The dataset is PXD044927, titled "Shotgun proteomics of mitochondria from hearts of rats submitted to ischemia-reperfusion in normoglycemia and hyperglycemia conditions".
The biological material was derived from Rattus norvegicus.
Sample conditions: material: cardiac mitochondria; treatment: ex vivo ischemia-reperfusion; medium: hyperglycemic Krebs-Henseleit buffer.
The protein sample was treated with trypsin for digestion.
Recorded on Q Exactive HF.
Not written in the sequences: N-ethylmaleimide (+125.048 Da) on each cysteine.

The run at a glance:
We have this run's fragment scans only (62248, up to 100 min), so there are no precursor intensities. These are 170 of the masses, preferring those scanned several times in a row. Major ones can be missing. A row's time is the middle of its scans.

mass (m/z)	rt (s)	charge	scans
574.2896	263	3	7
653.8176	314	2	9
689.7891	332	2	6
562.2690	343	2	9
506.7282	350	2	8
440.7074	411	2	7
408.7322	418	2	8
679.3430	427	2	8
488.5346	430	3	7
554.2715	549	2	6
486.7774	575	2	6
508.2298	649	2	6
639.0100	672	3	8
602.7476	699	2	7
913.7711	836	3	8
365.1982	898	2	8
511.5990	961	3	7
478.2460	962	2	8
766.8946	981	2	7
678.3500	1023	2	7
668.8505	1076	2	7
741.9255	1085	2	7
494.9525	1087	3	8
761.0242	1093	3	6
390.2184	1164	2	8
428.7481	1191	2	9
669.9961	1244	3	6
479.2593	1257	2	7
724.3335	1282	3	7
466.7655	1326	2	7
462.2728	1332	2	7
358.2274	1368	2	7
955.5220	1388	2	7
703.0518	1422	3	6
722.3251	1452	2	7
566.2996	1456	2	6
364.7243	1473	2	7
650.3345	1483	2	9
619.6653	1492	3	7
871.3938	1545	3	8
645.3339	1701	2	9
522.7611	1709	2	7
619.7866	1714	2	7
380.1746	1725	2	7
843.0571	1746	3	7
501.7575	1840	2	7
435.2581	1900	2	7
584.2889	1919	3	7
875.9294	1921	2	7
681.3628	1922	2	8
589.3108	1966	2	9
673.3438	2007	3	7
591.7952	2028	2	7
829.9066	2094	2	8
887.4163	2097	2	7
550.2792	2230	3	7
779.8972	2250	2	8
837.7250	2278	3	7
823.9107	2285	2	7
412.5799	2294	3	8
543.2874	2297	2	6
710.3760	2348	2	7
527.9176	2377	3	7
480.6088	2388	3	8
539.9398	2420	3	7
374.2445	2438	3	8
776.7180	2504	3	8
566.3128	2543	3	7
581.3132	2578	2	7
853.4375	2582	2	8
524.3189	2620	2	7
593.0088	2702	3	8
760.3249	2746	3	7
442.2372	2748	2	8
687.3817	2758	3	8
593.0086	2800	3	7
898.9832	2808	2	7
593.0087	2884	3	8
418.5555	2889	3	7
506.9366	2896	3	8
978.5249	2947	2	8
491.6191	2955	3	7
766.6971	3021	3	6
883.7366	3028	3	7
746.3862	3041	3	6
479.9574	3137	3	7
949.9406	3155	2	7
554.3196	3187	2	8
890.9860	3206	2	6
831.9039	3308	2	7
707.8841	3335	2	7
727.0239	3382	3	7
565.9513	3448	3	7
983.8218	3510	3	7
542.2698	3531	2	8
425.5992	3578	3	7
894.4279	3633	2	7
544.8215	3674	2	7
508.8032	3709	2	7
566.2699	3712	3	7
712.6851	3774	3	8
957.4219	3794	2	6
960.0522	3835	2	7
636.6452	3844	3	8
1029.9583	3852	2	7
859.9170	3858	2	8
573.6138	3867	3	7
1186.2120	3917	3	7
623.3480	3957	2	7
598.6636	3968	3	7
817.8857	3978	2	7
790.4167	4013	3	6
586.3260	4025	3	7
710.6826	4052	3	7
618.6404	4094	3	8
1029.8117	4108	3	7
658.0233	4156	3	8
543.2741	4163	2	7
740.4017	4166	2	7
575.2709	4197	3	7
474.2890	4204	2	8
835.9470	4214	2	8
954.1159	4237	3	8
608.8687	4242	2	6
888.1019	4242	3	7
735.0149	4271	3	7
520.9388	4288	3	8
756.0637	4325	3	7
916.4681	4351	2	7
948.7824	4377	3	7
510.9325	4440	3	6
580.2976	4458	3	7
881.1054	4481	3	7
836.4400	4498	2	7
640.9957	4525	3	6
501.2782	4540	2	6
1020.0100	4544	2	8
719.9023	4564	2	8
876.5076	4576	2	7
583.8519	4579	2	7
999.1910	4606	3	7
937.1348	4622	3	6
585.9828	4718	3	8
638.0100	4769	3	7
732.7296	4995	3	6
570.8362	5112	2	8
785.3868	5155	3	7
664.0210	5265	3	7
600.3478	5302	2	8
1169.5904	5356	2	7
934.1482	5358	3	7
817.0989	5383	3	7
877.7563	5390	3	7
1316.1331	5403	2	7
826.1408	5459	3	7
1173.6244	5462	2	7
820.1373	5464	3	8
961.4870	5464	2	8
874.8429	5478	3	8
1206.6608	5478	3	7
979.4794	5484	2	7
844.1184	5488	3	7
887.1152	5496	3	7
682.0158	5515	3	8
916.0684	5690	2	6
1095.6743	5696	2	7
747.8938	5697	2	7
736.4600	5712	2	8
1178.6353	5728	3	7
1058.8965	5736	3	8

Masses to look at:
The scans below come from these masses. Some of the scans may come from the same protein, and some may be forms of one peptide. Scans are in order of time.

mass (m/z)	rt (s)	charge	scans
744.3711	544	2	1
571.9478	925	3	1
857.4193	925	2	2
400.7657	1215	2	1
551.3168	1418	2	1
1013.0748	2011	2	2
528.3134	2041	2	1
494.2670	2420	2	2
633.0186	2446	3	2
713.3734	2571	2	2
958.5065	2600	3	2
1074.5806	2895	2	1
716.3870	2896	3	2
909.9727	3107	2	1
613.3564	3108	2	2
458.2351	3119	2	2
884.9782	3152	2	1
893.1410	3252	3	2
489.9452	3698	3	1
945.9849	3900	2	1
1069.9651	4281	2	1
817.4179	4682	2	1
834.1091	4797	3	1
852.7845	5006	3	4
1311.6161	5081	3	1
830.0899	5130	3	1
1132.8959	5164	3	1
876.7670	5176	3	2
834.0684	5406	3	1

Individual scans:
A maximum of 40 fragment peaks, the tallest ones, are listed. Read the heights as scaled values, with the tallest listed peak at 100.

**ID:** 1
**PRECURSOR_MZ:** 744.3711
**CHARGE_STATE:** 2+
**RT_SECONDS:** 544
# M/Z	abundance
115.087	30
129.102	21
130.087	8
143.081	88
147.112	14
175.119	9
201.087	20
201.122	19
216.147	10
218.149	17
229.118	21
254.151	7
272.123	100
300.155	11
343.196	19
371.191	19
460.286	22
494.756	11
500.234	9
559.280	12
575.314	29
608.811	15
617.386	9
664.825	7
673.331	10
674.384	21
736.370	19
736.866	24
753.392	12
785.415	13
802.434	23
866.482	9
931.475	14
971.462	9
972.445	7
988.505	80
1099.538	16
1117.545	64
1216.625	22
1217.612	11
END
Peptide call: AAEVEGEQVDNKAK - 99%
Identified fragments:
| m/z | ion |
|---|---|
| 272.123 | b3+ |
| 143.081 | b2+ |
| 988.505 | y9+ |
| 1117.545 | y10+ |
| 115.087 | a2+ |
| 575.314 | y5+ |
| 802.434 | y7+ |
| 1216.625 | y11+ |
| 460.286 | y4+ |
| 129.102 | y1-H2O+ |
| 674.384 | y6+ |
| 229.118 | internal-EV |
| 201.087 | internal-AE |
| 343.196 | a4+ |
| 201.122 | y2-NH3+ |
| 371.191 | b4+ |
| 218.149 | y2+ |
| 1099.538 | y10-H2O+ |
| 608.811 | y11++ |
| 147.112 | y1+ |
| 931.475 | y8+ |
| 785.415 | y7-NH3+ |
| 559.280 | y10++ |
| 300.155 | internal-AEV |
| 494.756 | y9++ |
| 673.331 | y12++ |
| 500.234 | b5+ |
| 130.087 | y1-NH3+ |
| 664.825 | y12-NH3++ |

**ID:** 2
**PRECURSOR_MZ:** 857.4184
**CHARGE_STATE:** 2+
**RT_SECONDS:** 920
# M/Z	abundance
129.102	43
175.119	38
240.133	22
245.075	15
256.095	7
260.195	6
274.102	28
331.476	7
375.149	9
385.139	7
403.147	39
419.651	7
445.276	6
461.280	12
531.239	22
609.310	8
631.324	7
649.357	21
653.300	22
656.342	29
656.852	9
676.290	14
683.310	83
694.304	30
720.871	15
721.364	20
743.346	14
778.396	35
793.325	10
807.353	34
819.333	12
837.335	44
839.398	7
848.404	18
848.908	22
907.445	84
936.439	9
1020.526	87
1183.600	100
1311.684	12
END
Peptide call: TGDEKYIEESTASKR - 99%
Identified fragments:
| m/z | ion |
|---|---|
| 1183.600 | y10+ |
| 1020.526 | y9+ |
| 907.445 | y8+ |
| 403.147 | b4+ |
| 175.119 | y1+ |
| 778.396 | y7+ |
| 694.304 | b6+ |
| 656.342 | y11++ |
| 274.102 | b3+ |
| 848.908 | precursor-NH3++ |
| 531.239 | b5+ |
| 649.357 | y6+ |
| 848.404 | precursor-H2O++ |
| 245.075 | internal-DE |
| 720.871 | y12++ |
| 676.290 | b6-H2O+ |
| 1311.684 | y11+ |
| 461.280 | y4+ |
| 936.439 | b8+ |
| 375.149 | a4+ |
| 256.095 | b3-H2O+ |
| 385.139 | b4-H2O+ |

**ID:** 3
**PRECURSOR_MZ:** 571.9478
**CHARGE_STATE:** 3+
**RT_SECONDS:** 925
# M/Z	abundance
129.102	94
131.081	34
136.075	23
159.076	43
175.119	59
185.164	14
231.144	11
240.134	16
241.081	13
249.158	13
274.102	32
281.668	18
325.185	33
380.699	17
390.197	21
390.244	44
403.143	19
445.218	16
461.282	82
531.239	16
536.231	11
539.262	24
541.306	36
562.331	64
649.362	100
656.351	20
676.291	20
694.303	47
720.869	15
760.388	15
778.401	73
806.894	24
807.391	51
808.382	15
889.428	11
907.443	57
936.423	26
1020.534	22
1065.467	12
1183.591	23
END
Same neutral mass as scan 2, in a different charge state and at about the same time. Recurring here: that scan's y4+, y6+, y7+, y8+, y9+, y10+, y11++ and y12++.
Peptide call: TGDEKYIEESTASKR - 99%
Identified fragments:
| m/z | ion |
|---|---|
| 649.362 | y6+ |
| 461.282 | y4+ |
| 778.401 | y7+ |
| 562.331 | y5+ |
| 175.119 | y1+ |
| 907.443 | y8+ |
| 807.391 | b7+ |
| 694.303 | b6+ |
| 390.244 | y3+ |
| 159.076 | b2+ |
| 131.081 | a2+ |
| 325.185 | y6++ |
| 274.102 | b3+ |
| 936.423 | b8+ |
| 806.894 | y14++ |
| 1183.591 | y10+ |
| 136.075 | immonium Y |
| 1020.534 | y9+ |
| 676.291 | b6-H2O+ |
| 656.351 | y11++ |
| 403.143 | b4+ |
| 281.668 | y5++ |
| 380.699 | y7-H2O++ |
| 531.239 | b5+ |
| 445.218 | y8-H2O++ |
| 760.388 | y7-H2O+ |
| 720.869 | y12++ |
| 1065.467 | b9+ |
| 231.144 | y4++ |
| 536.231 | internal-DEKY |
| 889.428 | y8-H2O+ |

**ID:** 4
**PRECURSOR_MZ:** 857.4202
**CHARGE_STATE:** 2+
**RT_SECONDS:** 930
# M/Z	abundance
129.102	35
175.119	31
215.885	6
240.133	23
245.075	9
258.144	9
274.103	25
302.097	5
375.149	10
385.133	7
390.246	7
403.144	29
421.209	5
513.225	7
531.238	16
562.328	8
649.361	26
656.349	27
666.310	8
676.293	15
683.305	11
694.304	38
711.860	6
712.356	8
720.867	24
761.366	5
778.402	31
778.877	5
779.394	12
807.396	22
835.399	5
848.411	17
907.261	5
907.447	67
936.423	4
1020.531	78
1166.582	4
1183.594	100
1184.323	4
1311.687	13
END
The same precursor as scan 2 and at about the same time. Shared peaks include that scan's y6+, y7+, y8+, y9+, y10+, y11+, y11++ and y12++.
Peptide call: TGDEKYIEESTASKR - 99%
Identified fragments:
| m/z | ion |
|---|---|
| 1183.594 | y10+ |
| 1020.531 | y9+ |
| 907.447 | y8+ |
| 694.304 | b6+ |
| 778.402 | y7+ |
| 175.119 | y1+ |
| 403.144 | b4+ |
| 656.349 | y11++ |
| 649.361 | y6+ |
| 274.103 | b3+ |
| 720.867 | y12++ |
| 240.133 | internal-EK-H2O |
| 807.396 | b7+ |
| 848.411 | precursor-H2O++ |
| 531.238 | b5+ |
| 676.293 | b6-H2O+ |
| 1311.687 | y11+ |
| 779.394 | a7+ |
| 375.149 | a4+ |
| 245.075 | internal-DE |
| 258.144 | internal-EK |
| 712.356 | y12-NH3++ |
| 666.310 | a6+ |
| 562.328 | y5+ |
| 390.246 | y3+ |
| 385.133 | b4-H2O+ |
| 513.225 | b5-H2O+ |
| 711.860 | y12-H2O++ |
| 302.097 | internal-GDE |
| 421.209 | internal-EKY |
| 936.423 | b8+ |
| 1166.582 | y10-NH3+ |

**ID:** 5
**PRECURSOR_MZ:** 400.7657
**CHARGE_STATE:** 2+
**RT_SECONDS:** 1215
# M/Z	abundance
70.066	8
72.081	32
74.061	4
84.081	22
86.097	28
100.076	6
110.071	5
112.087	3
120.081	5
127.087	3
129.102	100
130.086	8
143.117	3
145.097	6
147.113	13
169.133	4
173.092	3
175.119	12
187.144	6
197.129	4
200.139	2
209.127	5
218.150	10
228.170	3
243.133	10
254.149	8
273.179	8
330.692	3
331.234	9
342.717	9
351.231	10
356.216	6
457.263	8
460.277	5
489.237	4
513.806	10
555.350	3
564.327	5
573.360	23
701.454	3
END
Peptide call: VKLELAK - 99%
Identified fragments:
| m/z | ion |
|---|---|
| 129.102 | y1-H2O+ |
| 72.081 | immonium V |
| 86.097 | immonium L/I |
| 573.360 | y5+ |
| 84.081 | immonium K-NH3 |
| 147.113 | y1+ |
| 351.231 | y6++ |
| 218.150 | y2+ |
| 331.234 | y3+ |
| 342.717 | y6-NH3++ |
| 130.086 | y1-NH3+ |
| 356.216 | internal-LEL |
| 460.277 | y4+ |
| 228.170 | b2+ |
| 701.454 | y6+ |
| 555.350 | y5-H2O+ |
| 200.139 | y2-H2O+ |

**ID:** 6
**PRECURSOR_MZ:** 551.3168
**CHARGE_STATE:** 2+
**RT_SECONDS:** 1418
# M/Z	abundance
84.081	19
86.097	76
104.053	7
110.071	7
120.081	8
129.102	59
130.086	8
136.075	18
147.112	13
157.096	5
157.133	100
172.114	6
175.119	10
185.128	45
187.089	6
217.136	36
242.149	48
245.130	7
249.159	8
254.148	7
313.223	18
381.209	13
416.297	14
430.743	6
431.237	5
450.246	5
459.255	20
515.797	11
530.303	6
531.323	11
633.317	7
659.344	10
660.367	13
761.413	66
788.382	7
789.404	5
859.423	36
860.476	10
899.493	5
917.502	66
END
Peptide call: ALGVTEDRLK - 99%
Identified fragments:
| m/z | ion |
|---|---|
| 157.133 | a2+ |
| 86.097 | immonium L/I |
| 917.502 | y8+ |
| 761.413 | y6+ |
| 129.102 | y1-H2O+ |
| 242.149 | b3+ |
| 185.128 | b2+ |
| 459.255 | y8++ |
| 84.081 | immonium K-NH3 |
| 416.297 | y3+ |
| 381.209 | y6++ |
| 147.112 | y1+ |
| 660.367 | y5+ |
| 531.323 | y4+ |
| 515.797 | y9++ |
| 860.476 | y7+ |
| 130.086 | y1-NH3+ |
| 430.743 | y7++ |
| 899.493 | y8-H2O+ |
| 450.246 | y8-H2O++ |
| 157.096 | internal-GV |
Likely also present: MIAEEVQQR (2+), giving y1+ 175.119, b2+ 245.130, y3+ 431.237, y4+ 530.303, y5+ 659.344, y6+ 788.382, y7+ 859.423

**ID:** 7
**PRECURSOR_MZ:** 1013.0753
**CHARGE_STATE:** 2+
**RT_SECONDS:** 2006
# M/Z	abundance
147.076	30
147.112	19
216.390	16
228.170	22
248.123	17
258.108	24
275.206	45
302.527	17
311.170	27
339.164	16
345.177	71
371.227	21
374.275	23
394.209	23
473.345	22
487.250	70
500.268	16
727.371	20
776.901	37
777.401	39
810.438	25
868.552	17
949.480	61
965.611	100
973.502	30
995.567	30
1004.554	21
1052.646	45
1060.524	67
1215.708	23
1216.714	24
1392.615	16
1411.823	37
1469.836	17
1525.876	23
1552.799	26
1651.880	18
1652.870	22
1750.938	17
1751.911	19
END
Peptide call: KLEEGGPVYSPPAQVVVKK - 99%
Identified fragments:
| m/z | ion |
|---|---|
| 965.611 | y9+ |
| 487.250 | b9++ |
| 1060.524 | b10+ |
| 275.206 | y2+ |
| 1052.646 | y10+ |
| 777.401 | b15++ 13C |
| 776.901 | b15++ |
| 1411.823 | y13+ |
| 973.502 | b9+ |
| 311.170 | internal-GGPV |
| 1552.799 | b15+ |
| 810.438 | b8+ |
| 1216.714 | y11+ 13C |
| 1215.708 | y11+ |
| 1525.876 | y15+ |
| 374.275 | y3+ |
| 394.209 | internal-PPAQ |
| 228.170 | internal-VK |
| 1652.870 | b16+ 13C |
| 473.345 | y4+ |
| 1004.554 | precursor-NH3++ |
| 371.227 | b3+ |
| 727.371 | b14++ |
| 147.112 | y1+ |
| 1651.880 | b16+ |
| 1750.938 | b17+ |
| 868.552 | y8+ |
| 500.268 | b4+ |

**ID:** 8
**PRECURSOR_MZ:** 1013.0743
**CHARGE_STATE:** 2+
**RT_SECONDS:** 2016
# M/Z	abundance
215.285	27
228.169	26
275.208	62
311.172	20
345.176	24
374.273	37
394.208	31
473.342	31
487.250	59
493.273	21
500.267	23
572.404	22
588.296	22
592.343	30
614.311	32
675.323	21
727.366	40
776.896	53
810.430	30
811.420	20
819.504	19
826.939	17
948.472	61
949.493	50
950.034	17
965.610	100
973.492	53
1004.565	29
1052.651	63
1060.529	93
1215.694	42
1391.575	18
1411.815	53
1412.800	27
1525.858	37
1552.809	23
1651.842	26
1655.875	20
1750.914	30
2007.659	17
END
Same precursor as scan 7 and at about the same time. The peaks in common include that scan's y2+, y3+, y4+, y9+, y10+, y11+, y13+ and y15+.
Peptide call: KLEEGGPVYSPPAQVVVKK - 99%
Identified fragments:
| m/z | ion |
|---|---|
| 965.610 | y9+ |
| 1060.529 | b10+ |
| 1052.651 | y10+ |
| 275.208 | y2+ |
| 487.250 | b9++ |
| 1411.815 | y13+ |
| 776.896 | b15++ |
| 973.492 | b9+ |
| 1215.694 | y11+ |
| 727.366 | b14++ |
| 1525.858 | y15+ |
| 374.273 | y3+ |
| 614.311 | b6+ |
| 473.342 | y4+ |
| 394.208 | internal-PPAQ |
| 810.430 | b8+ |
| 1750.914 | b17+ |
| 592.343 | internal-PPAQVV |
| 1004.565 | precursor-NH3++ |
| 1651.842 | b16+ |
| 228.169 | internal-VK |
| 1552.809 | b15+ |
| 500.267 | b4+ |
| 572.404 | y5+ |
| 493.273 | internal-PPAQV |
| 311.172 | internal-GGPV |

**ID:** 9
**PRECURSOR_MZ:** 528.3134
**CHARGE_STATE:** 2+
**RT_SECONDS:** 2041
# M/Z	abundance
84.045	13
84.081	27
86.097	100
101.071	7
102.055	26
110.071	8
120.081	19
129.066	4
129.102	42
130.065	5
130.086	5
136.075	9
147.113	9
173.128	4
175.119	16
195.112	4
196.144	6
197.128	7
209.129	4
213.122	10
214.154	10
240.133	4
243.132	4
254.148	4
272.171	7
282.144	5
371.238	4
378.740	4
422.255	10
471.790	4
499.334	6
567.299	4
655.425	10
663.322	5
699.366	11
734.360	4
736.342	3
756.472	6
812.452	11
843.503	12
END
Peptide call: (ac)-AVSTGVKVPR - 99%
Identified fragments:
| m/z | ion |
|---|---|
| 84.081 | immonium K-NH3 |
| 175.119 | y1+ |
| 843.503 | y8+ |
| 213.122 | b2+ |
| 655.425 | y6+ |
| 422.255 | y8++ |
| 272.171 | y2+ |
| 756.472 | y7+ |
| 499.334 | y4+ |
| 282.144 | b3-H2O+ |
| 471.790 | y9++ |
| 378.740 | y7++ |
| 371.238 | y3+ |
| 195.112 | b2-H2O+ |

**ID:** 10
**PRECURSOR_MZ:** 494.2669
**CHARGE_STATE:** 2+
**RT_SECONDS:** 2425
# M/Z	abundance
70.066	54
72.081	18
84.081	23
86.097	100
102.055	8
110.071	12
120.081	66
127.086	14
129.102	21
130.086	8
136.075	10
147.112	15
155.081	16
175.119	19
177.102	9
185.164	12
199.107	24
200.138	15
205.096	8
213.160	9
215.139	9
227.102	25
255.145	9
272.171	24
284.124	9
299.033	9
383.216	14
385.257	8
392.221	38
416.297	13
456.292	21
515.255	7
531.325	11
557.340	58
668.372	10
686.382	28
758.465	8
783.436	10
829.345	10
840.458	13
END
Peptide call: FGPETAIPR - 99%
Identified fragments:
| m/z | ion |
|---|---|
| 86.097 | immonium L/I |
| 120.081 | immonium F |
| 557.340 | y5+ |
| 70.066 | immonium P |
| 392.221 | y7++ |
| 686.382 | y6+ |
| 227.102 | internal-PE |
| 199.107 | internal-PE-CO |
| 272.171 | y2+ |
| 456.292 | y4+ |
| 175.119 | y1+ |
| 155.081 | internal-GP |
| 383.216 | y7-H2O++ |
| 127.086 | internal-GP-CO |
| 840.458 | y8+ |
| 783.436 | y7+ |
| 668.372 | y6-H2O+ |
| 255.145 | y2-NH3+ |
| 177.102 | a2+ |
| 284.124 | internal-GPE |
| 385.257 | y3+ |
| 205.096 | b2+ |
| 102.055 | immonium E |

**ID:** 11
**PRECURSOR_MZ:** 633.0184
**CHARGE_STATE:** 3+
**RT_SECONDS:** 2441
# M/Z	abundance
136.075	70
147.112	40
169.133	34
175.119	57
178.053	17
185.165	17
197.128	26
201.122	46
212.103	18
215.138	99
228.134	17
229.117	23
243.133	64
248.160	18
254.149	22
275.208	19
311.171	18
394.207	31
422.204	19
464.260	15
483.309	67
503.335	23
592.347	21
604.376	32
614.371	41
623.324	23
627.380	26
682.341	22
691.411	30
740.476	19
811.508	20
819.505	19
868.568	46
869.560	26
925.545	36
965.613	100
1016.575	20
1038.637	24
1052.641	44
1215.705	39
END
Compared with scan 8, the neutral mass is about 128.10 Da lighter. Shared peaks include that scan's y2+, y9+, y10+ and y11+. Shifted by that mass: that scan's b8+ to 682.341 (b7+ here).
Peptide call: LEEGGPVYSPPAQVVVKK - 90%
Identified fragments:
| m/z | ion |
|---|---|
| 965.613 | y9+ |
| 215.138 | a2+ |
| 136.075 | immonium Y |
| 483.309 | y9++ |
| 243.133 | b2+ |
| 868.568 | y8+ |
| 1052.641 | y10+ |
| 147.112 | y1+ |
| 1215.705 | y11+ |
| 169.133 | internal-PV-CO |
| 394.207 | internal-PPAQ |
| 197.128 | internal-PV |
| 254.149 | internal-GPV |
| 682.341 | b7+ |
| 592.347 | internal-PPAQVV |
| 275.208 | y2+ |
| 212.103 | internal-GGP |
| 311.171 | internal-GGPV |
| 228.134 | internal-QV |

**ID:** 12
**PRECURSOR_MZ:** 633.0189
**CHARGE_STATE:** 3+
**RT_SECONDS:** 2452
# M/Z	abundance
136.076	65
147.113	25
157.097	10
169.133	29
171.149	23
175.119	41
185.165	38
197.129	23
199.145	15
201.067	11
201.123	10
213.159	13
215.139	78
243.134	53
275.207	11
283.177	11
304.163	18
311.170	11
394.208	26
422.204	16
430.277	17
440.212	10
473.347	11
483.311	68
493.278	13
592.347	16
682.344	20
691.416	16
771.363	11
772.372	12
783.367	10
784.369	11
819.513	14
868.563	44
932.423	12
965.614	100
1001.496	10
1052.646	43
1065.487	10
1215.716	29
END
The same precursor as scan 11 and at about the same time. The peaks in common include scan 11's b7+, y1+, y2+, y8+, y9+, y9++, y10+ and y11+.
Peptide call: LEEGGPVYSPPAQVVVKK - 90%
Identified fragments:
| m/z | ion |
|---|---|
| 965.614 | y9+ |
| 215.139 | a2+ |
| 483.311 | y9++ |
| 136.076 | immonium Y |
| 243.134 | b2+ |
| 868.563 | y8+ |
| 1052.646 | y10+ |
| 169.133 | internal-PV-CO |
| 1215.716 | y11+ |
| 394.208 | internal-PPAQ |
| 147.113 | y1+ |
| 197.129 | internal-PV |
| 171.149 | internal-VV-CO |
| 682.344 | b7+ |
| 592.347 | internal-PPAQVV |
| 199.145 | internal-VV |
| 493.278 | internal-PPAQV |
| 311.170 | internal-GGPV |
| 275.207 | y2+ |
| 473.347 | y4+ |

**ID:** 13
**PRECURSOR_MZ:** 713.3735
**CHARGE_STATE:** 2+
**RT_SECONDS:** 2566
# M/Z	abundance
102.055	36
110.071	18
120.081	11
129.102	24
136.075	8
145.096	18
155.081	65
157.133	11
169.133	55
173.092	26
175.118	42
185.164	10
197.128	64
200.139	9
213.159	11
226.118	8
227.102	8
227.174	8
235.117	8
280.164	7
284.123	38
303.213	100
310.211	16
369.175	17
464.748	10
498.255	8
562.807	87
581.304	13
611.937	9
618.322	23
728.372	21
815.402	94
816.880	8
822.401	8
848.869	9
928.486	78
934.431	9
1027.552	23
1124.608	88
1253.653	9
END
Peptide call: ATEPVISFYDKR - 99%
Identified fragments:
| m/z | ion |
|---|---|
| 303.213 | y2+ |
| 815.402 | y6+ |
| 1124.608 | y9+ |
| 562.807 | y9++ |
| 928.486 | y7+ |
| 155.081 | b2-H2O+ |
| 197.128 | internal-PV |
| 169.133 | internal-PV-CO |
| 175.118 | y1+ |
| 284.123 | b3-H2O+ |
| 102.055 | immonium E |
| 173.092 | b2+ |
| 618.322 | y10-H2O++ |
| 1027.552 | y8+ |
| 728.372 | y5+ |
| 145.096 | a2+ |
| 310.211 | internal-PVI |
| 581.304 | y4+ |
| 213.159 | internal-VI |
| 120.081 | immonium F |
| 185.164 | internal-VI-CO |
| 464.748 | y7++ |
| 1253.653 | y10+ |
| 227.102 | internal-EP |
| 498.255 | b5+ |
| 136.075 | immonium Y |

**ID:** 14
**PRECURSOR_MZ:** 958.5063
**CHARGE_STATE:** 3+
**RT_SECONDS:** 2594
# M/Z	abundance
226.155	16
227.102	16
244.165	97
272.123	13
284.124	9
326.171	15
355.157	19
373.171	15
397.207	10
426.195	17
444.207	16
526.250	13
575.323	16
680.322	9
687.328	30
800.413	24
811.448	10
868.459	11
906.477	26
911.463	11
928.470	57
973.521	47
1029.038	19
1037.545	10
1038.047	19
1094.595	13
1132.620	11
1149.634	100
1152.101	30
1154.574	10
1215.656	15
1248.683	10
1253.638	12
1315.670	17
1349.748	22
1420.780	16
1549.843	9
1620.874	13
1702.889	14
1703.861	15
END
Peptide call: AAETAKDIQPEVAEATVPGRPGAELQPK - 99%
Identified fragments:
| m/z | ion |
|---|---|
| 1149.634 | y11+ |
| 244.165 | y2+ |
| 928.470 | b9+ |
| 973.521 | y19++ |
| 687.328 | b7+ |
| 800.413 | b8+ |
| 1349.748 | y13+ |
| 355.157 | b4-H2O+ |
| 1029.038 | y20-NH3++ |
| 1038.047 | y20++ 13C |
| 1315.670 | b26++ |
| 426.195 | b5-H2O+ |
| 227.102 | internal-PE |
| 1420.780 | y14+ |
| 226.155 | y2-H2O+ |
| 575.323 | y11++ |
| 444.207 | b5+ |
| 373.171 | b4+ |
| 326.171 | internal-PEV |
| 1215.656 | y23++ |
| 1702.889 | y17-NH3+ |
| 1620.874 | y16+ |
| 272.123 | b3+ |
| 526.250 | internal-PEVAE |
| 1253.638 | b12+ |
| 911.463 | b18++ |
| 1132.620 | y11-NH3+ |
| 1037.545 | y20++ |
| 1154.574 | b11+ |
| 397.207 | internal-PEVA |
| 1549.843 | y15+ |

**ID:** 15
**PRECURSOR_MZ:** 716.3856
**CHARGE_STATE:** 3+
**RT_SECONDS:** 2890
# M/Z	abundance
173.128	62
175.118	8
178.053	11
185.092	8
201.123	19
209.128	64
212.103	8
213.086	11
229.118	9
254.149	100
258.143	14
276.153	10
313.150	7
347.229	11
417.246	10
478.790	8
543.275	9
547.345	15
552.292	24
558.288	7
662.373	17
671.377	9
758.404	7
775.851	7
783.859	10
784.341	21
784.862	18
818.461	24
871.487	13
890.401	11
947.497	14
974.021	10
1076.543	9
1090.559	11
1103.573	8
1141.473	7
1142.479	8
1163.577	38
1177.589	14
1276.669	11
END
Peptide call: SIKADDKLISEEGVDSLTVK - 99%
Identified fragments:
| m/z | ion |
|---|---|
| 173.128 | a2+ |
| 1163.577 | y11+ |
| 818.461 | y8+ |
| 201.123 | b2+ |
| 662.373 | y6+ |
| 547.345 | y5+ |
| 947.497 | y9+ |
| 258.143 | b5++ |
| 871.487 | b8+ |
| 1276.669 | y12+ |
| 347.229 | y3+ |
| 974.021 | y18++ |
| 1076.543 | y10+ |
| 758.404 | b7+ |

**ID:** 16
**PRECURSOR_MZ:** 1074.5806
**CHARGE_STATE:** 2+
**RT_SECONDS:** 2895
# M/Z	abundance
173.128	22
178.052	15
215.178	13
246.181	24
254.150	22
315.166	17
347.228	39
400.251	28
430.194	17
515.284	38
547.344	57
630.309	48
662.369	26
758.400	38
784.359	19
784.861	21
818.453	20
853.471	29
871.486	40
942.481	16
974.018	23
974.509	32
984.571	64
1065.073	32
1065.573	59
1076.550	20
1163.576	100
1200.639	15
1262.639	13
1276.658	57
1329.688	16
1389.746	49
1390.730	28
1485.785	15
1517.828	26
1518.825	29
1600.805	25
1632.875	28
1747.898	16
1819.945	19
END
Peptide call: SIKADDKLISEEGVDSLTVK via the M+1 peak - 99%
Identified fragments:
| m/z | ion |
|---|---|
| 1163.576 | y11+ |
| 984.571 | b9+ |
| 1065.573 | precursor-NH3++ |
| 547.344 | y5+ |
| 1276.658 | y12+ |
| 1389.746 | y13+ |
| 630.309 | b6+ |
| 871.486 | b8+ |
| 347.228 | y3+ |
| 758.400 | b7+ |
| 515.284 | b5+ |
| 1065.073 | precursor-H2O++ |
| 853.471 | b8-H2O+ |
| 1518.825 | y14+ 13C |
| 400.251 | b4+ |
| 1632.875 | y15+ |
| 1517.828 | y14+ |
| 662.369 | y6+ |
| 1600.805 | b15+ |
| 246.181 | y2+ |
| 974.018 | y18++ |
| 173.128 | a2+ |
| 818.453 | y8+ |
| 1076.550 | y10+ |
| 430.194 | internal-KADD |
| 315.166 | internal-KAD |
| 942.481 | b18-H2O++ |
| 1747.898 | y16+ |
| 1329.688 | b12+ |
| 1200.639 | b11+ |
| 1485.785 | b14+ |

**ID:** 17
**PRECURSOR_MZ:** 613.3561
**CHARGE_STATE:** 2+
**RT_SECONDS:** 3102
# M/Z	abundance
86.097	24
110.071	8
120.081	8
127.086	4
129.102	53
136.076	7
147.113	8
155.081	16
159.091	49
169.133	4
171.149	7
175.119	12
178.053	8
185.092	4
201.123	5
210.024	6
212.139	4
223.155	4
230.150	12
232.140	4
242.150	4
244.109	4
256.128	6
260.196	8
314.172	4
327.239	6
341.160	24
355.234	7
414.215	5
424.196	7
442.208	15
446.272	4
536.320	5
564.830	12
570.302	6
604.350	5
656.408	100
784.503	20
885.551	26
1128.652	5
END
Peptide call: no peptide assigned

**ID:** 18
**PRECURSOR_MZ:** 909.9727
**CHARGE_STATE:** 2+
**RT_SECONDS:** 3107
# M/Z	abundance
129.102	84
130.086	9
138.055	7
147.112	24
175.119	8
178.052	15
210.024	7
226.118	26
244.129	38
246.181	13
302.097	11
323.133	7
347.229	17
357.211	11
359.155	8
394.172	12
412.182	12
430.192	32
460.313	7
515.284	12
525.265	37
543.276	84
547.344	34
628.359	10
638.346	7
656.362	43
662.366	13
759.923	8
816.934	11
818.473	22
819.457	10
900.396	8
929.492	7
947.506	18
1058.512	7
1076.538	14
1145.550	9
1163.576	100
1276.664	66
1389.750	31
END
Against scan 15, this peptide measures about 328.20 Da lighter. Shared peaks include scan 15's y3+, y5+, y6+, y8+, y9+, y10+, y11+ and y12+. Moved by the same mass: scan 15's b7+ to 430.192 (b4+ here), b8+ to 543.276 (b5+ here).
Peptide call: ADDKLISEEGVDSLTVK - 99%
Identified fragments:
| m/z | ion |
|---|---|
| 1163.576 | y11+ |
| 543.276 | b5+ |
| 129.102 | y1-H2O+ |
| 1276.664 | y12+ |
| 656.362 | b6+ |
| 244.129 | internal-DK |
| 525.265 | b5-H2O+ |
| 547.344 | y5+ |
| 430.192 | b4+ |
| 1389.750 | y13+ |
| 147.112 | y1+ |
| 818.473 | y8+ |
| 947.506 | y9+ |
| 347.229 | y3+ |
| 1076.538 | y10+ |
| 246.181 | y2+ |
| 662.366 | y6+ |
| 515.284 | a5+ |
| 412.182 | b4-H2O+ |
| 357.211 | internal-DKL |
| 302.097 | b3+ |
| 816.934 | y15++ |
| 1145.550 | y11-H2O+ |
| 130.086 | y1-NH3+ |
| 359.155 | internal-DDK |
| 460.313 | y4+ |
| 1058.512 | b10+ |
| 638.346 | b6-H2O+ |
| 929.492 | y9-H2O+ |

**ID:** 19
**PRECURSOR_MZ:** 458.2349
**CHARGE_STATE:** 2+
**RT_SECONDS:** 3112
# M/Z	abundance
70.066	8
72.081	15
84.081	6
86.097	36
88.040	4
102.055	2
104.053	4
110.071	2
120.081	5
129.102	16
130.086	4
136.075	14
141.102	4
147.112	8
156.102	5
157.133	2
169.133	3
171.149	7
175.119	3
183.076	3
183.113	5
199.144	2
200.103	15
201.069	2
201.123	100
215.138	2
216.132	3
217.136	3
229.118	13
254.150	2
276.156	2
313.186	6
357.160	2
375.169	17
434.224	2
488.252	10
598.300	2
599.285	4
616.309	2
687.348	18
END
Peptide call: DIAQLCK - 99%
Identified fragments:
| m/z | ion |
|---|---|
| 201.123 | a2+ |
| 86.097 | immonium L/I |
| 687.348 | y5+ |
| 375.169 | y2+ |
| 129.102 | y1-H2O+ |
| 200.103 | internal-AQ |
| 229.118 | b2+ |
| 488.252 | y3+ |
| 147.112 | y1+ |
| 84.081 | immonium K-NH3 |
| 313.186 | internal-IAQ |
| 88.040 | a1+ |
| 599.285 | y4-NH3+ |
| 130.086 | y1-NH3+ |
| 616.309 | y4+ |
| 357.160 | y2-H2O+ |
| 598.300 | y4-H2O+ |

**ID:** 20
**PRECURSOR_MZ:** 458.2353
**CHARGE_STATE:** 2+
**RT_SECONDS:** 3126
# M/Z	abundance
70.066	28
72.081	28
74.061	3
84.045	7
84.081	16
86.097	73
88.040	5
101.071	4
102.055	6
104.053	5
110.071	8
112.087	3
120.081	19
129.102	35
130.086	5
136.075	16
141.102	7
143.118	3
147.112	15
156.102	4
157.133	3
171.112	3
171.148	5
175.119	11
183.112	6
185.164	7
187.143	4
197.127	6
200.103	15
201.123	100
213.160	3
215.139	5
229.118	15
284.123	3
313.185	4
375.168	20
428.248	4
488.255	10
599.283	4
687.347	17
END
Same precursor as scan 19 and at about the same time. Shared peaks include that scan's b2+, y1+, y2+, y3+ and y5+.
Peptide call: DIAQLCK - 95%
Identified fragments:
| m/z | ion |
|---|---|
| 201.123 | a2+ |
| 86.097 | immonium L/I |
| 129.102 | y1-H2O+ |
| 375.168 | y2+ |
| 687.347 | y5+ |
| 84.081 | immonium K-NH3 |
| 147.112 | y1+ |
| 200.103 | internal-AQ |
| 229.118 | b2+ |
| 488.255 | y3+ |
| 84.045 | immonium Q-NH3 |
| 88.040 | a1+ |
| 130.086 | y1-NH3+ |
| 101.071 | immonium Q |
| 599.283 | y4-NH3+ |
| 313.185 | internal-IAQ |

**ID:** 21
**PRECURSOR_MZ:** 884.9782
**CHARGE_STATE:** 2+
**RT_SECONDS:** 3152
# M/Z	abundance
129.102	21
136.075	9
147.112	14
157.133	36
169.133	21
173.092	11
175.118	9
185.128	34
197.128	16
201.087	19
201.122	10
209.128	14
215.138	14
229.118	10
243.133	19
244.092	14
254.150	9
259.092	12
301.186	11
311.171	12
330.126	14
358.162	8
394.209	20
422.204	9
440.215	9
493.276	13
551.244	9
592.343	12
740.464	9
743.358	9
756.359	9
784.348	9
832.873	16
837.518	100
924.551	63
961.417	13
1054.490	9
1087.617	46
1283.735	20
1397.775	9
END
Against scan 11, the neutral mass is about 128.09 Da lighter. Shared peaks include scan 11's b2+ and y1+. Shifted by that mass: that scan's y8+ to 740.464 (y7+ here), y9+ to 837.518 (y8+ here), y10+ to 924.551 (y9+ here), y11+ to 1087.617 (y10+ here).
Peptide call: LEEGGPVYSPPAQVVVK - 99%
Identified fragments:
| m/z | ion |
|---|---|
| 837.518 | y8+ |
| 924.551 | y9+ |
| 1087.617 | y10+ |
| 129.102 | y1-H2O+ |
| 169.133 | internal-PV-CO |
| 394.209 | internal-PPAQ |
| 1283.735 | y12+ |
| 243.133 | b2+ |
| 197.128 | internal-PV |
| 215.138 | a2+ |
| 244.092 | internal-EGG |
| 147.112 | y1+ |
| 493.276 | internal-PPAQV |
| 592.343 | internal-PPAQVV |
| 259.092 | internal-EE |
| 311.171 | internal-GGPV |
| 1397.775 | y14+ |
| 136.075 | immonium Y |
| 740.464 | y7+ |
| 254.150 | internal-GPV |

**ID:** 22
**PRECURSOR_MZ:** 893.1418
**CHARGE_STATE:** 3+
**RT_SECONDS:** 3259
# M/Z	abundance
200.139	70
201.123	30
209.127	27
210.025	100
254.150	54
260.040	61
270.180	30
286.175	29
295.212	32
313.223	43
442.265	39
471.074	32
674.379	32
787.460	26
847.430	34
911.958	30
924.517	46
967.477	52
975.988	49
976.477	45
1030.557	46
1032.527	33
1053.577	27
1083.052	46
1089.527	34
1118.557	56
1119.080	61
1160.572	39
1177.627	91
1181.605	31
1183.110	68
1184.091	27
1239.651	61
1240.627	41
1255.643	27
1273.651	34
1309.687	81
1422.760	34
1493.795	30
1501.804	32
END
Peptide call: AKLEATLQEEAAIQQEHLEELKR - 99%
Identified fragments:
| m/z | ion |
|---|---|
| 1309.687 | y10+ |
| 200.139 | b2+ |
| 1183.110 | y20++ |
| 1239.651 | y21++ |
| 1118.557 | y19++ |
| 967.477 | y16-NH3++ |
| 975.988 | y16++ |
| 1083.052 | y18++ |
| 924.517 | y7+ |
| 313.223 | b3+ |
| 442.265 | b4+ |
| 847.430 | y14++ |
| 1422.760 | y11+ |
| 1032.527 | y17++ |
| 295.212 | b3-H2O+ |
| 674.379 | y5+ |
| 1181.605 | y9+ |
| 1493.795 | y12+ |
| 911.958 | y15++ |
| 286.175 | internal-ATL |
| 1255.643 | b12+ |
| 1053.577 | y8+ |
| 787.460 | y6+ |

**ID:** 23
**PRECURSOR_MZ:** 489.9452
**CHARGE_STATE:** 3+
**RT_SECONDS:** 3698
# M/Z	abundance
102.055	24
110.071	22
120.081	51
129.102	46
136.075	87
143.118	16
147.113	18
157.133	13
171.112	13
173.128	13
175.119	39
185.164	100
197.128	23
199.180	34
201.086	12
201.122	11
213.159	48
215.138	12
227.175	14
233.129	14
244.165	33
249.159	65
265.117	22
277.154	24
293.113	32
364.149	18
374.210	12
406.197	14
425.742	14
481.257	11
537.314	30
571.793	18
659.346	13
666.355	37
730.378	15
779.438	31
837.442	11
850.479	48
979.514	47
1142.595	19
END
Peptide call: VLLYEALEYAKR - 99%
Identified fragments:
| m/z | ion |
|---|---|
| 185.164 | a2+ |
| 136.075 | immonium Y |
| 249.159 | internal-LY-CO |
| 213.159 | b2+ |
| 850.479 | y7+ |
| 979.514 | y8+ |
| 175.119 | y1+ |
| 666.355 | y5+ |
| 199.180 | internal-LL-CO |
| 293.113 | internal-YE |
| 779.438 | y6+ |
| 537.314 | y4+ |
| 102.055 | immonium E |
| 277.154 | internal-LY |
| 265.117 | internal-YE-CO |
| 364.149 | internal-YEA |
| 571.793 | y9++ |
| 406.197 | internal-LYE |
| 227.175 | internal-LL |
| 425.742 | y7++ |
| 201.086 | internal-EA |
| 481.257 | y8-H2O++ |

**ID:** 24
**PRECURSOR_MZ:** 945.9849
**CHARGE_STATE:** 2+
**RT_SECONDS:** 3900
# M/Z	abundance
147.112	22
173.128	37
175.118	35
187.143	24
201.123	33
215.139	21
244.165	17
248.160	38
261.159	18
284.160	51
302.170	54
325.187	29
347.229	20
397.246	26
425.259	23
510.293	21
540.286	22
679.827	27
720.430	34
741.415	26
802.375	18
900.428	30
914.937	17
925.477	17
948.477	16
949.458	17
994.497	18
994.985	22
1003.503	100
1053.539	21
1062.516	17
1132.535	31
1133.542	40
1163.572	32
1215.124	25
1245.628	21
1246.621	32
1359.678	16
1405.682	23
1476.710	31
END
Peptide call: SITIANQTNCPLYVTK - 99%
Identified fragments:
| m/z | ion |
|---|---|
| 302.170 | b3+ |
| 284.160 | b3-H2O+ |
| 248.160 | y2+ |
| 173.128 | a2+ |
| 720.430 | y6+ |
| 201.123 | b2+ |
| 1163.572 | y9+ |
| 1476.710 | y12+ |
| 397.246 | b4-H2O+ |
| 187.143 | internal-IT-CO |
| 1405.682 | y11+ |
| 147.112 | y1+ |
| 510.293 | y4+ |
| 215.139 | internal-IT |
| 347.229 | y3+ |
| 1062.516 | y8+ |
| 925.477 | b9-H2O+ |
| 948.477 | y7+ |

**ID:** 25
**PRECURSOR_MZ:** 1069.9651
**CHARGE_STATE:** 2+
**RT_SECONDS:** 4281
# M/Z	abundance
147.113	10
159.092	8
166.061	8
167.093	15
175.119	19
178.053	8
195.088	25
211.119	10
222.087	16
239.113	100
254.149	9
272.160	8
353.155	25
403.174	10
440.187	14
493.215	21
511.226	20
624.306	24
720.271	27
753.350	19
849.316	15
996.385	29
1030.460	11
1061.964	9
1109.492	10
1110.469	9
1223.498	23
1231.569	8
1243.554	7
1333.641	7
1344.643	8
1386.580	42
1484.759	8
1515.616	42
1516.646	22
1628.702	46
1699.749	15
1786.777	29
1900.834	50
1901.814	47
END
Peptide call: THNSALEYNIFEGMECR - 99%
Identified fragments:
| m/z | ion |
|---|---|
| 239.113 | b2+ |
| 1900.834 | y15+ |
| 1628.702 | y12+ |
| 1515.616 | y11+ |
| 1386.580 | y10+ |
| 1786.777 | y14+ |
| 996.385 | y7+ |
| 720.271 | y5+ |
| 353.155 | b3+ |
| 624.306 | b6+ |
| 1223.498 | y9+ |
| 493.215 | b5-H2O+ |
| 511.226 | b5+ |
| 175.119 | y1+ |
| 753.350 | b7+ |
| 1699.749 | y13+ |
| 849.316 | y6+ |
| 440.187 | b4+ |
| 1030.460 | b9+ |
| 403.174 | y2+ |
| 211.119 | a2+ |
| 254.149 | internal-SAL-H2O |
| 272.160 | internal-SAL |

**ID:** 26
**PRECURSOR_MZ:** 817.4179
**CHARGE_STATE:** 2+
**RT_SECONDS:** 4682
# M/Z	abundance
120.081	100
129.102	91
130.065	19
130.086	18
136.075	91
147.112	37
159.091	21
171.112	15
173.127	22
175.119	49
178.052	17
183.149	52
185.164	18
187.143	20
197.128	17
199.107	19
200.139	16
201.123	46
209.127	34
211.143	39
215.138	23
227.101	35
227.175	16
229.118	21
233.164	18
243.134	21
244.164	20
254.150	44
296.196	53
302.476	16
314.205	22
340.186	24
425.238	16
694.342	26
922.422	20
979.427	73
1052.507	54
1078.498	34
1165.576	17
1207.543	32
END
Peptide call: LSLLEVGCGTGANFK - 99%
Identified fragments:
| m/z | ion |
|---|---|
| 120.081 | immonium F |
| 129.102 | y1-H2O+ |
| 979.427 | y9+ |
| 296.196 | b3-H2O+ |
| 201.123 | b2+ |
| 147.112 | y1+ |
| 1078.498 | y10+ |
| 1207.543 | y11+ |
| 694.342 | y7+ |
| 173.127 | a2+ |
| 314.205 | b3+ |
| 922.422 | y8+ |
| 130.086 | y1-NH3+ |

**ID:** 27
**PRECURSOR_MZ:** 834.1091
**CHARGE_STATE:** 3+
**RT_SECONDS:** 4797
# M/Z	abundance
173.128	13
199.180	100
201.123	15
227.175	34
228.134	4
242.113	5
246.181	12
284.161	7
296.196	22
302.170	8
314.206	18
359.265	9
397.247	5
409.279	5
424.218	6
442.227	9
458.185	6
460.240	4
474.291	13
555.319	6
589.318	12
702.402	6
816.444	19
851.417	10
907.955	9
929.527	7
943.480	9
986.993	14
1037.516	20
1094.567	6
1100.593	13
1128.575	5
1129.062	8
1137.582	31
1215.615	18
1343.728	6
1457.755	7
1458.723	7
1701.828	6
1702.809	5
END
Peptide call: LISLTSALDENKDGNINIDDLVK - 99%
Identified fragments:
| m/z | ion |
|---|---|
| 199.180 | a2+ |
| 227.175 | b2+ |
| 1137.582 | y21++ |
| 296.196 | b3-H2O+ |
| 1037.516 | y19++ |
| 816.444 | y7+ |
| 314.206 | b3+ |
| 1215.615 | y11+ |
| 201.123 | internal-IS |
| 986.993 | y18++ |
| 173.128 | internal-IS-CO |
| 1100.593 | y10+ |
| 474.291 | y4+ |
| 589.318 | y5+ |
| 246.181 | y2+ |
| 851.417 | y15++ |
| 359.265 | y3+ |
| 907.955 | y16++ |
| 943.480 | y17++ |
| 302.170 | internal-SLT |
| 1129.062 | y21-NH3++ |
| 284.161 | internal-SLT-H2O |
| 1457.755 | b14+ |
| 929.527 | y8+ |
| 1701.828 | y15+ |
| 702.402 | y6+ |
| 458.185 | internal-NIDD |
| 1128.575 | y21-H2O++ |
| 409.279 | b4-H2O+ |
| 228.134 | internal-NI |

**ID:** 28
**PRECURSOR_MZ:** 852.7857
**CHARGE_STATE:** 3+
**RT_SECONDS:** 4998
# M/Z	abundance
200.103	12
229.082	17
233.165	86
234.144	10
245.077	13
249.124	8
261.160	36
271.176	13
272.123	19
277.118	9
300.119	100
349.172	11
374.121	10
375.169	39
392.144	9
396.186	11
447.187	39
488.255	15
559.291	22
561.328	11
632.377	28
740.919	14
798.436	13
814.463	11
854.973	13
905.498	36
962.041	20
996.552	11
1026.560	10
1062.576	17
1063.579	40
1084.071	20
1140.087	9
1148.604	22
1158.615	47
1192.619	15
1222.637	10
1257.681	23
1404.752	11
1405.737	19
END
Peptide call: LFEDELTLDNLTRPQLVALCK - 99%
Identified fragments:
| m/z | ion |
|---|---|
| 233.165 | a2+ |
| 375.169 | y2+ |
| 905.498 | y15++ |
| 261.160 | b2+ |
| 1148.604 | y19++ |
| 559.291 | y4+ |
| 1084.071 | y18++ |
| 962.041 | y16++ |
| 488.255 | y3+ |
| 740.919 | y12++ |
| 854.973 | y14++ |
| 798.436 | y13++ |
| 245.077 | internal-ED |
| 996.552 | y8+ |
| 374.121 | internal-EDE |
| 1026.560 | y17++ |
| 277.118 | internal-FE |
| 1140.087 | y19-NH3++ |
| 392.144 | internal-FED |
| 249.124 | internal-FE-CO |

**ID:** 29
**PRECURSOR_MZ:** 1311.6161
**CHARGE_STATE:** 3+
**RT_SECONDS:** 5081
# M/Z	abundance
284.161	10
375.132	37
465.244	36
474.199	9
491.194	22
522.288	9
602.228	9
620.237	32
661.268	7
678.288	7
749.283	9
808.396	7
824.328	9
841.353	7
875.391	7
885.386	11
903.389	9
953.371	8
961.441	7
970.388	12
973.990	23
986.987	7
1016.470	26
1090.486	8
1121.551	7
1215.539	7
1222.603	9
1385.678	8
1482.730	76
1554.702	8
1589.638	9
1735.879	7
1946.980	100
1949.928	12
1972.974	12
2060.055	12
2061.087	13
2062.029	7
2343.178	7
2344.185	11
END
Peptide call: unidentified

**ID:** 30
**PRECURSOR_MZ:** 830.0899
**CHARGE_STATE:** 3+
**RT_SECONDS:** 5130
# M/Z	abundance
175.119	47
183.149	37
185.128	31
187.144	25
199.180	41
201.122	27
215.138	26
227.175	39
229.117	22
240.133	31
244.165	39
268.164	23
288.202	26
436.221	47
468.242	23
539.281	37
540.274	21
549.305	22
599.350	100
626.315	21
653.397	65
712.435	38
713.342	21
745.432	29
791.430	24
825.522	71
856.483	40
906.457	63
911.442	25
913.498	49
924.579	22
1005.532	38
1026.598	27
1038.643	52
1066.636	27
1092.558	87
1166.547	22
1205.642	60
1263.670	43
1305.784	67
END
Peptide call: LDPAAASSPTGESVISVDELISAMK - 99%
Identified fragments:
| m/z | ion |
|---|---|
| 1092.558 | y10+ |
| 906.457 | y8+ |
| 1205.642 | y11+ |
| 436.221 | y4+ |
| 1005.532 | y9+ |
| 539.281 | b6+ |
| 240.133 | internal-PAA |
| 201.122 | a2+ |
| 911.442 | b10+ |
| 791.430 | y7+ |
| 468.242 | b5+ |
| 229.117 | b2+ |
| 549.305 | y5+ |
| 713.342 | b8+ |
| 626.315 | b7+ |
Likely also present: ILEPGLNVLIPVLDR (2+), giving y1+ 175.119, b2+ 227.175, y5+ 599.350, y6+ 712.435, y7+ 825.522, y8+ 924.579, y12+ 1305.784

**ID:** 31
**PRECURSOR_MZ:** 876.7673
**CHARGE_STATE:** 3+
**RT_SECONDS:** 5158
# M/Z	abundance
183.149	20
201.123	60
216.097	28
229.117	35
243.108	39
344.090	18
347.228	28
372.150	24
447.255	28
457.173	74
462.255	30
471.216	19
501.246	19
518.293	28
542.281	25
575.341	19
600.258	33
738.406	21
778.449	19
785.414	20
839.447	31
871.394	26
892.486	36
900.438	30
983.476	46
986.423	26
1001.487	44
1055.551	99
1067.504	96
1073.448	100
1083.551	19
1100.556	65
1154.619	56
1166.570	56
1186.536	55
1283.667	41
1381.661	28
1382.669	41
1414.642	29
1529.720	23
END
Peptide call: KVNAEGSVDTVFSQVCTYLDSLK - 99%
Identified fragments:
| m/z | ion |
|---|---|
| 1067.504 | y8+ |
| 1100.556 | b11+ |
| 1166.570 | y9+ |
| 983.476 | b10-H2O+ |
| 1001.487 | b10+ |
| 1382.669 | y11+ 13C |
| 839.447 | y7+ |
| 462.255 | y4+ |
| 900.438 | b9+ |
| 347.228 | y3+ |
| 1381.661 | y11+ |
| 372.150 | internal-NAEG |
| 738.406 | y6+ |
| 785.414 | b8+ |
| 501.246 | b10++ |
| 575.341 | y5+ |
Likely also present: DINQEVYNFLATAGAK (2+), giving b2+ 229.117, y5+ 447.255, b4+ 471.216, y6+ 518.293, b5+ 600.258, y9+ 892.486, y10+ 1055.551, y11+ 1154.619, y12+ 1283.667

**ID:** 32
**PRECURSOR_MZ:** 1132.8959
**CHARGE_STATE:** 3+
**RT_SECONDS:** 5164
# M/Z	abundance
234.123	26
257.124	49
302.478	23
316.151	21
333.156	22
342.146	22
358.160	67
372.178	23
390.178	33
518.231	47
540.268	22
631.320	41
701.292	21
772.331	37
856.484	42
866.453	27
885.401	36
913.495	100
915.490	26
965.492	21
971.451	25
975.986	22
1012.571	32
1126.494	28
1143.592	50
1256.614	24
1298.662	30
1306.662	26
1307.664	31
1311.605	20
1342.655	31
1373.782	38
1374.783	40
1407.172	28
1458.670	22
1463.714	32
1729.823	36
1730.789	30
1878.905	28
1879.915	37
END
Peptide call: VEEILEQADYLYESGETEKLYQLLTQ(deam)YK - 30%; else VEEILEQ(deam)ADYLYESGETEKLYQLLTQYK - 10%; else something unlisted - 60%
The site of the modification is ambiguous.
Identified fragments under the best match:
| m/z | ion |
|---|---|
| 358.160 | b3+ |
| 1463.714 | y24++ |
| 1342.655 | y22++ |
| 1407.172 | y23++ |
| 540.268 | y4+ |

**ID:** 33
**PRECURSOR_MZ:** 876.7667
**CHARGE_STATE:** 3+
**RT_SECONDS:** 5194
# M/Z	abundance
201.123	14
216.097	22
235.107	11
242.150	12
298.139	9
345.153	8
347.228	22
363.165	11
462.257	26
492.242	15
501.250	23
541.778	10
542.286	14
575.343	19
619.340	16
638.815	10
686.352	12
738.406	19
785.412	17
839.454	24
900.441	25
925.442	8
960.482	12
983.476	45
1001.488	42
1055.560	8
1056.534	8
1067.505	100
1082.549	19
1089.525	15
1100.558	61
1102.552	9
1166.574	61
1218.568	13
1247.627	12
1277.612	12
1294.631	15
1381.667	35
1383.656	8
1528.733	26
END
The same precursor as scan 31. Recurring here: that scan's y3+, y4+, y5+, y6+, y7+, y8+, y9+ and y11+.
Peptide call: KVNAEGSVDTVFSQVCTYLDSLK - 99%
Identified fragments:
| m/z | ion |
|---|---|
| 1067.505 | y8+ |
| 1166.574 | y9+ |
| 1100.558 | b11+ |
| 983.476 | b10-H2O+ |
| 1001.488 | b10+ |
| 1381.667 | y11+ |
| 1528.733 | y12+ |
| 462.257 | y4+ |
| 900.441 | b9+ |
| 839.454 | y7+ |
| 501.250 | b10++ |
| 216.097 | internal-SQ |
| 347.228 | y3+ |
| 1082.549 | b11-H2O+ |
| 575.343 | y5+ |
| 738.406 | y6+ |
| 785.412 | b8+ |
| 1294.631 | y10+ |
| 492.242 | b10-H2O++ |
| 201.123 | internal-TV |
| 542.286 | b5+ |
| 686.352 | b7+ |
| 1277.612 | y10-NH3+ |
| 1247.627 | b12+ |
| 235.107 | internal-FS |
| 363.165 | internal-FSQ |
| 541.778 | b11-H2O++ |
| 638.815 | y10-H2O++ |
| 345.153 | internal-FSQ-H2O |

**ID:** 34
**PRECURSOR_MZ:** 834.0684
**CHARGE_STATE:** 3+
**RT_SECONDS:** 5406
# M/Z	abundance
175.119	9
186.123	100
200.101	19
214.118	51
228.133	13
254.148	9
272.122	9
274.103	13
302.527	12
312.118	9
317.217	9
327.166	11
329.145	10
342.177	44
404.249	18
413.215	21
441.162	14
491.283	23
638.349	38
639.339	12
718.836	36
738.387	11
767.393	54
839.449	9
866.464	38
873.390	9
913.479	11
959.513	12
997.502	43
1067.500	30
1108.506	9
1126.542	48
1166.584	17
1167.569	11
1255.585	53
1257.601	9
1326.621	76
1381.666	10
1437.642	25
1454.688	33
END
Compared with scan 33, the neutral mass is about 128.09 Da lighter. Recurring here: scan 33's y7+, y8+, y9+ and y11+. Moved by the same mass: scan 33's b10+ to 873.390 (b9+ here).
Peptide call: VNAEGSVDTVFSQVCTYLDSLK - 90%
Identified fragments:
| m/z | ion |
|---|---|
| 186.123 | a2+ |
| 214.118 | b2+ |
| 1067.500 | y8+ |
| 1166.584 | y9+ |
| 274.103 | internal-EGS |
| 1381.666 | y11+ |
| 1108.506 | y19++ |
| 873.390 | b9+ |
| 839.449 | y7+ |
Likely also present: NVQAEEMVEFSSGLK (2+), giving y3+ 317.217, b3+ 342.177, y4+ 404.249, b4+ 413.215, y5+ 491.283, y6+ 638.349, y7+ 767.393, y8+ 866.464, y9+ 997.502, y10+ 1126.542, y11+ 1255.585, y12+ 1326.621, y13+ 1454.688

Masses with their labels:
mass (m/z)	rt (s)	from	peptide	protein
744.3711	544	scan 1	AAEVEGEQVDNKAK	Letm1
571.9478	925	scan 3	TGDEKYIEESTASKR	Letm1
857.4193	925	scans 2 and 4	TGDEKYIEESTASKR	Letm1
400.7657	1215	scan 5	VKLELAK	Letm1
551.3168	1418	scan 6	ALGVTEDRLK	Letm1
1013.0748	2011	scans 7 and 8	KLEEGGPVYSPPAQVVVKK	Letm1
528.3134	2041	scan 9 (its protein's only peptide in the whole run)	(ac)-AVSTGVKVPR	Ube2v2 (rests on one peptide)
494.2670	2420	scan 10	FGPETAIPR	Coq10a
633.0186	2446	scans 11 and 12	LEEGGPVYSPPAQVVVKK	Letm1
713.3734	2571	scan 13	ATEPVISFYDKR	Ak1
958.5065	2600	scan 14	AAETAKDIQPEVAEATVPGRPGAELQPK	Letm1
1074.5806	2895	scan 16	SIKADDKLISEEGVDSLTVK via the M+1 peak	Letm1
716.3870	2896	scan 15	SIKADDKLISEEGVDSLTVK	Letm1
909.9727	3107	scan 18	ADDKLISEEGVDSLTVK	Letm1
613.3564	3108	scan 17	unlabelled	-
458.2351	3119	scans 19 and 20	DIAQLCK	Rmdn1
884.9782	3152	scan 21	LEEGGPVYSPPAQVVVK	Letm1
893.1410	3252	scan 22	AKLEATLQEEAAIQQEHLEELKR	Letm1
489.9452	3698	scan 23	VLLYEALEYAKR	Rmdn1
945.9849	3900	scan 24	SITIANQTNCPLYVTK	Dpysl2
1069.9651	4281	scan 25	THNSALEYNIFEGMECR	Dpysl2
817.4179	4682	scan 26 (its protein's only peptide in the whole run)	LSLLEVGCGTGANFK	Tmt1a (rests on one peptide)
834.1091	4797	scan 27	LISLTSALDENKDGNINIDDLVK	Letm1
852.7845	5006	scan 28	LFEDELTLDNLTRPQLVALCK	Letm1
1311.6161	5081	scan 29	unlabelled	-
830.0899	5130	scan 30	LDPAAASSPTGESVISVDELISAMK	Letm1
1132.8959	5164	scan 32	VEEILEQADYLYESGETEKLYQLLTQ(deam)YK (only a guess)	Rmdn1, if the peptide is right
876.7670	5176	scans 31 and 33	KVNAEGSVDTVFSQVCTYLDSLK	Ak1
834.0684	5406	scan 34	VNAEGSVDTVFSQVCTYLDSLK	Ak1

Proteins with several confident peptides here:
- Scans 1, 2, 3, 4, 5, 6, 7, 8, 11, 12, 14, 15, 16, 18, 21, 22, 27, 28 and 30: 14 peptides of Mitochondrial proton/calcium exchanger protein (Letm1, Q5XIN6). These scans cover residues 132-150, 255-261, 310-330, 353-372, 385-394, 451-513, 592-606, 634-658 and 668-690 of its 739 residues.
- Scans 13, 31, 33 and 34: 3 peptides of Adenylate kinase isoenzyme 1 (Ak1, P39069). These scans cover residues 156-167 and 172-194 of its 194 residues.
- Scans 19, 20 and 23: 2 peptides of Regulator of microtubule dynamics protein 1 (Rmdn1, Q4G069). These scans cover residues 127-133 and 141-152 of its 310 residues. Scan 32 may belong here too.
- Scans 24 and 25: 2 peptides of Dihydropyrimidinase-related protein 2 (Dpysl2, P47942). These scans cover residues 239-254 and 424-440 of its 572 residues.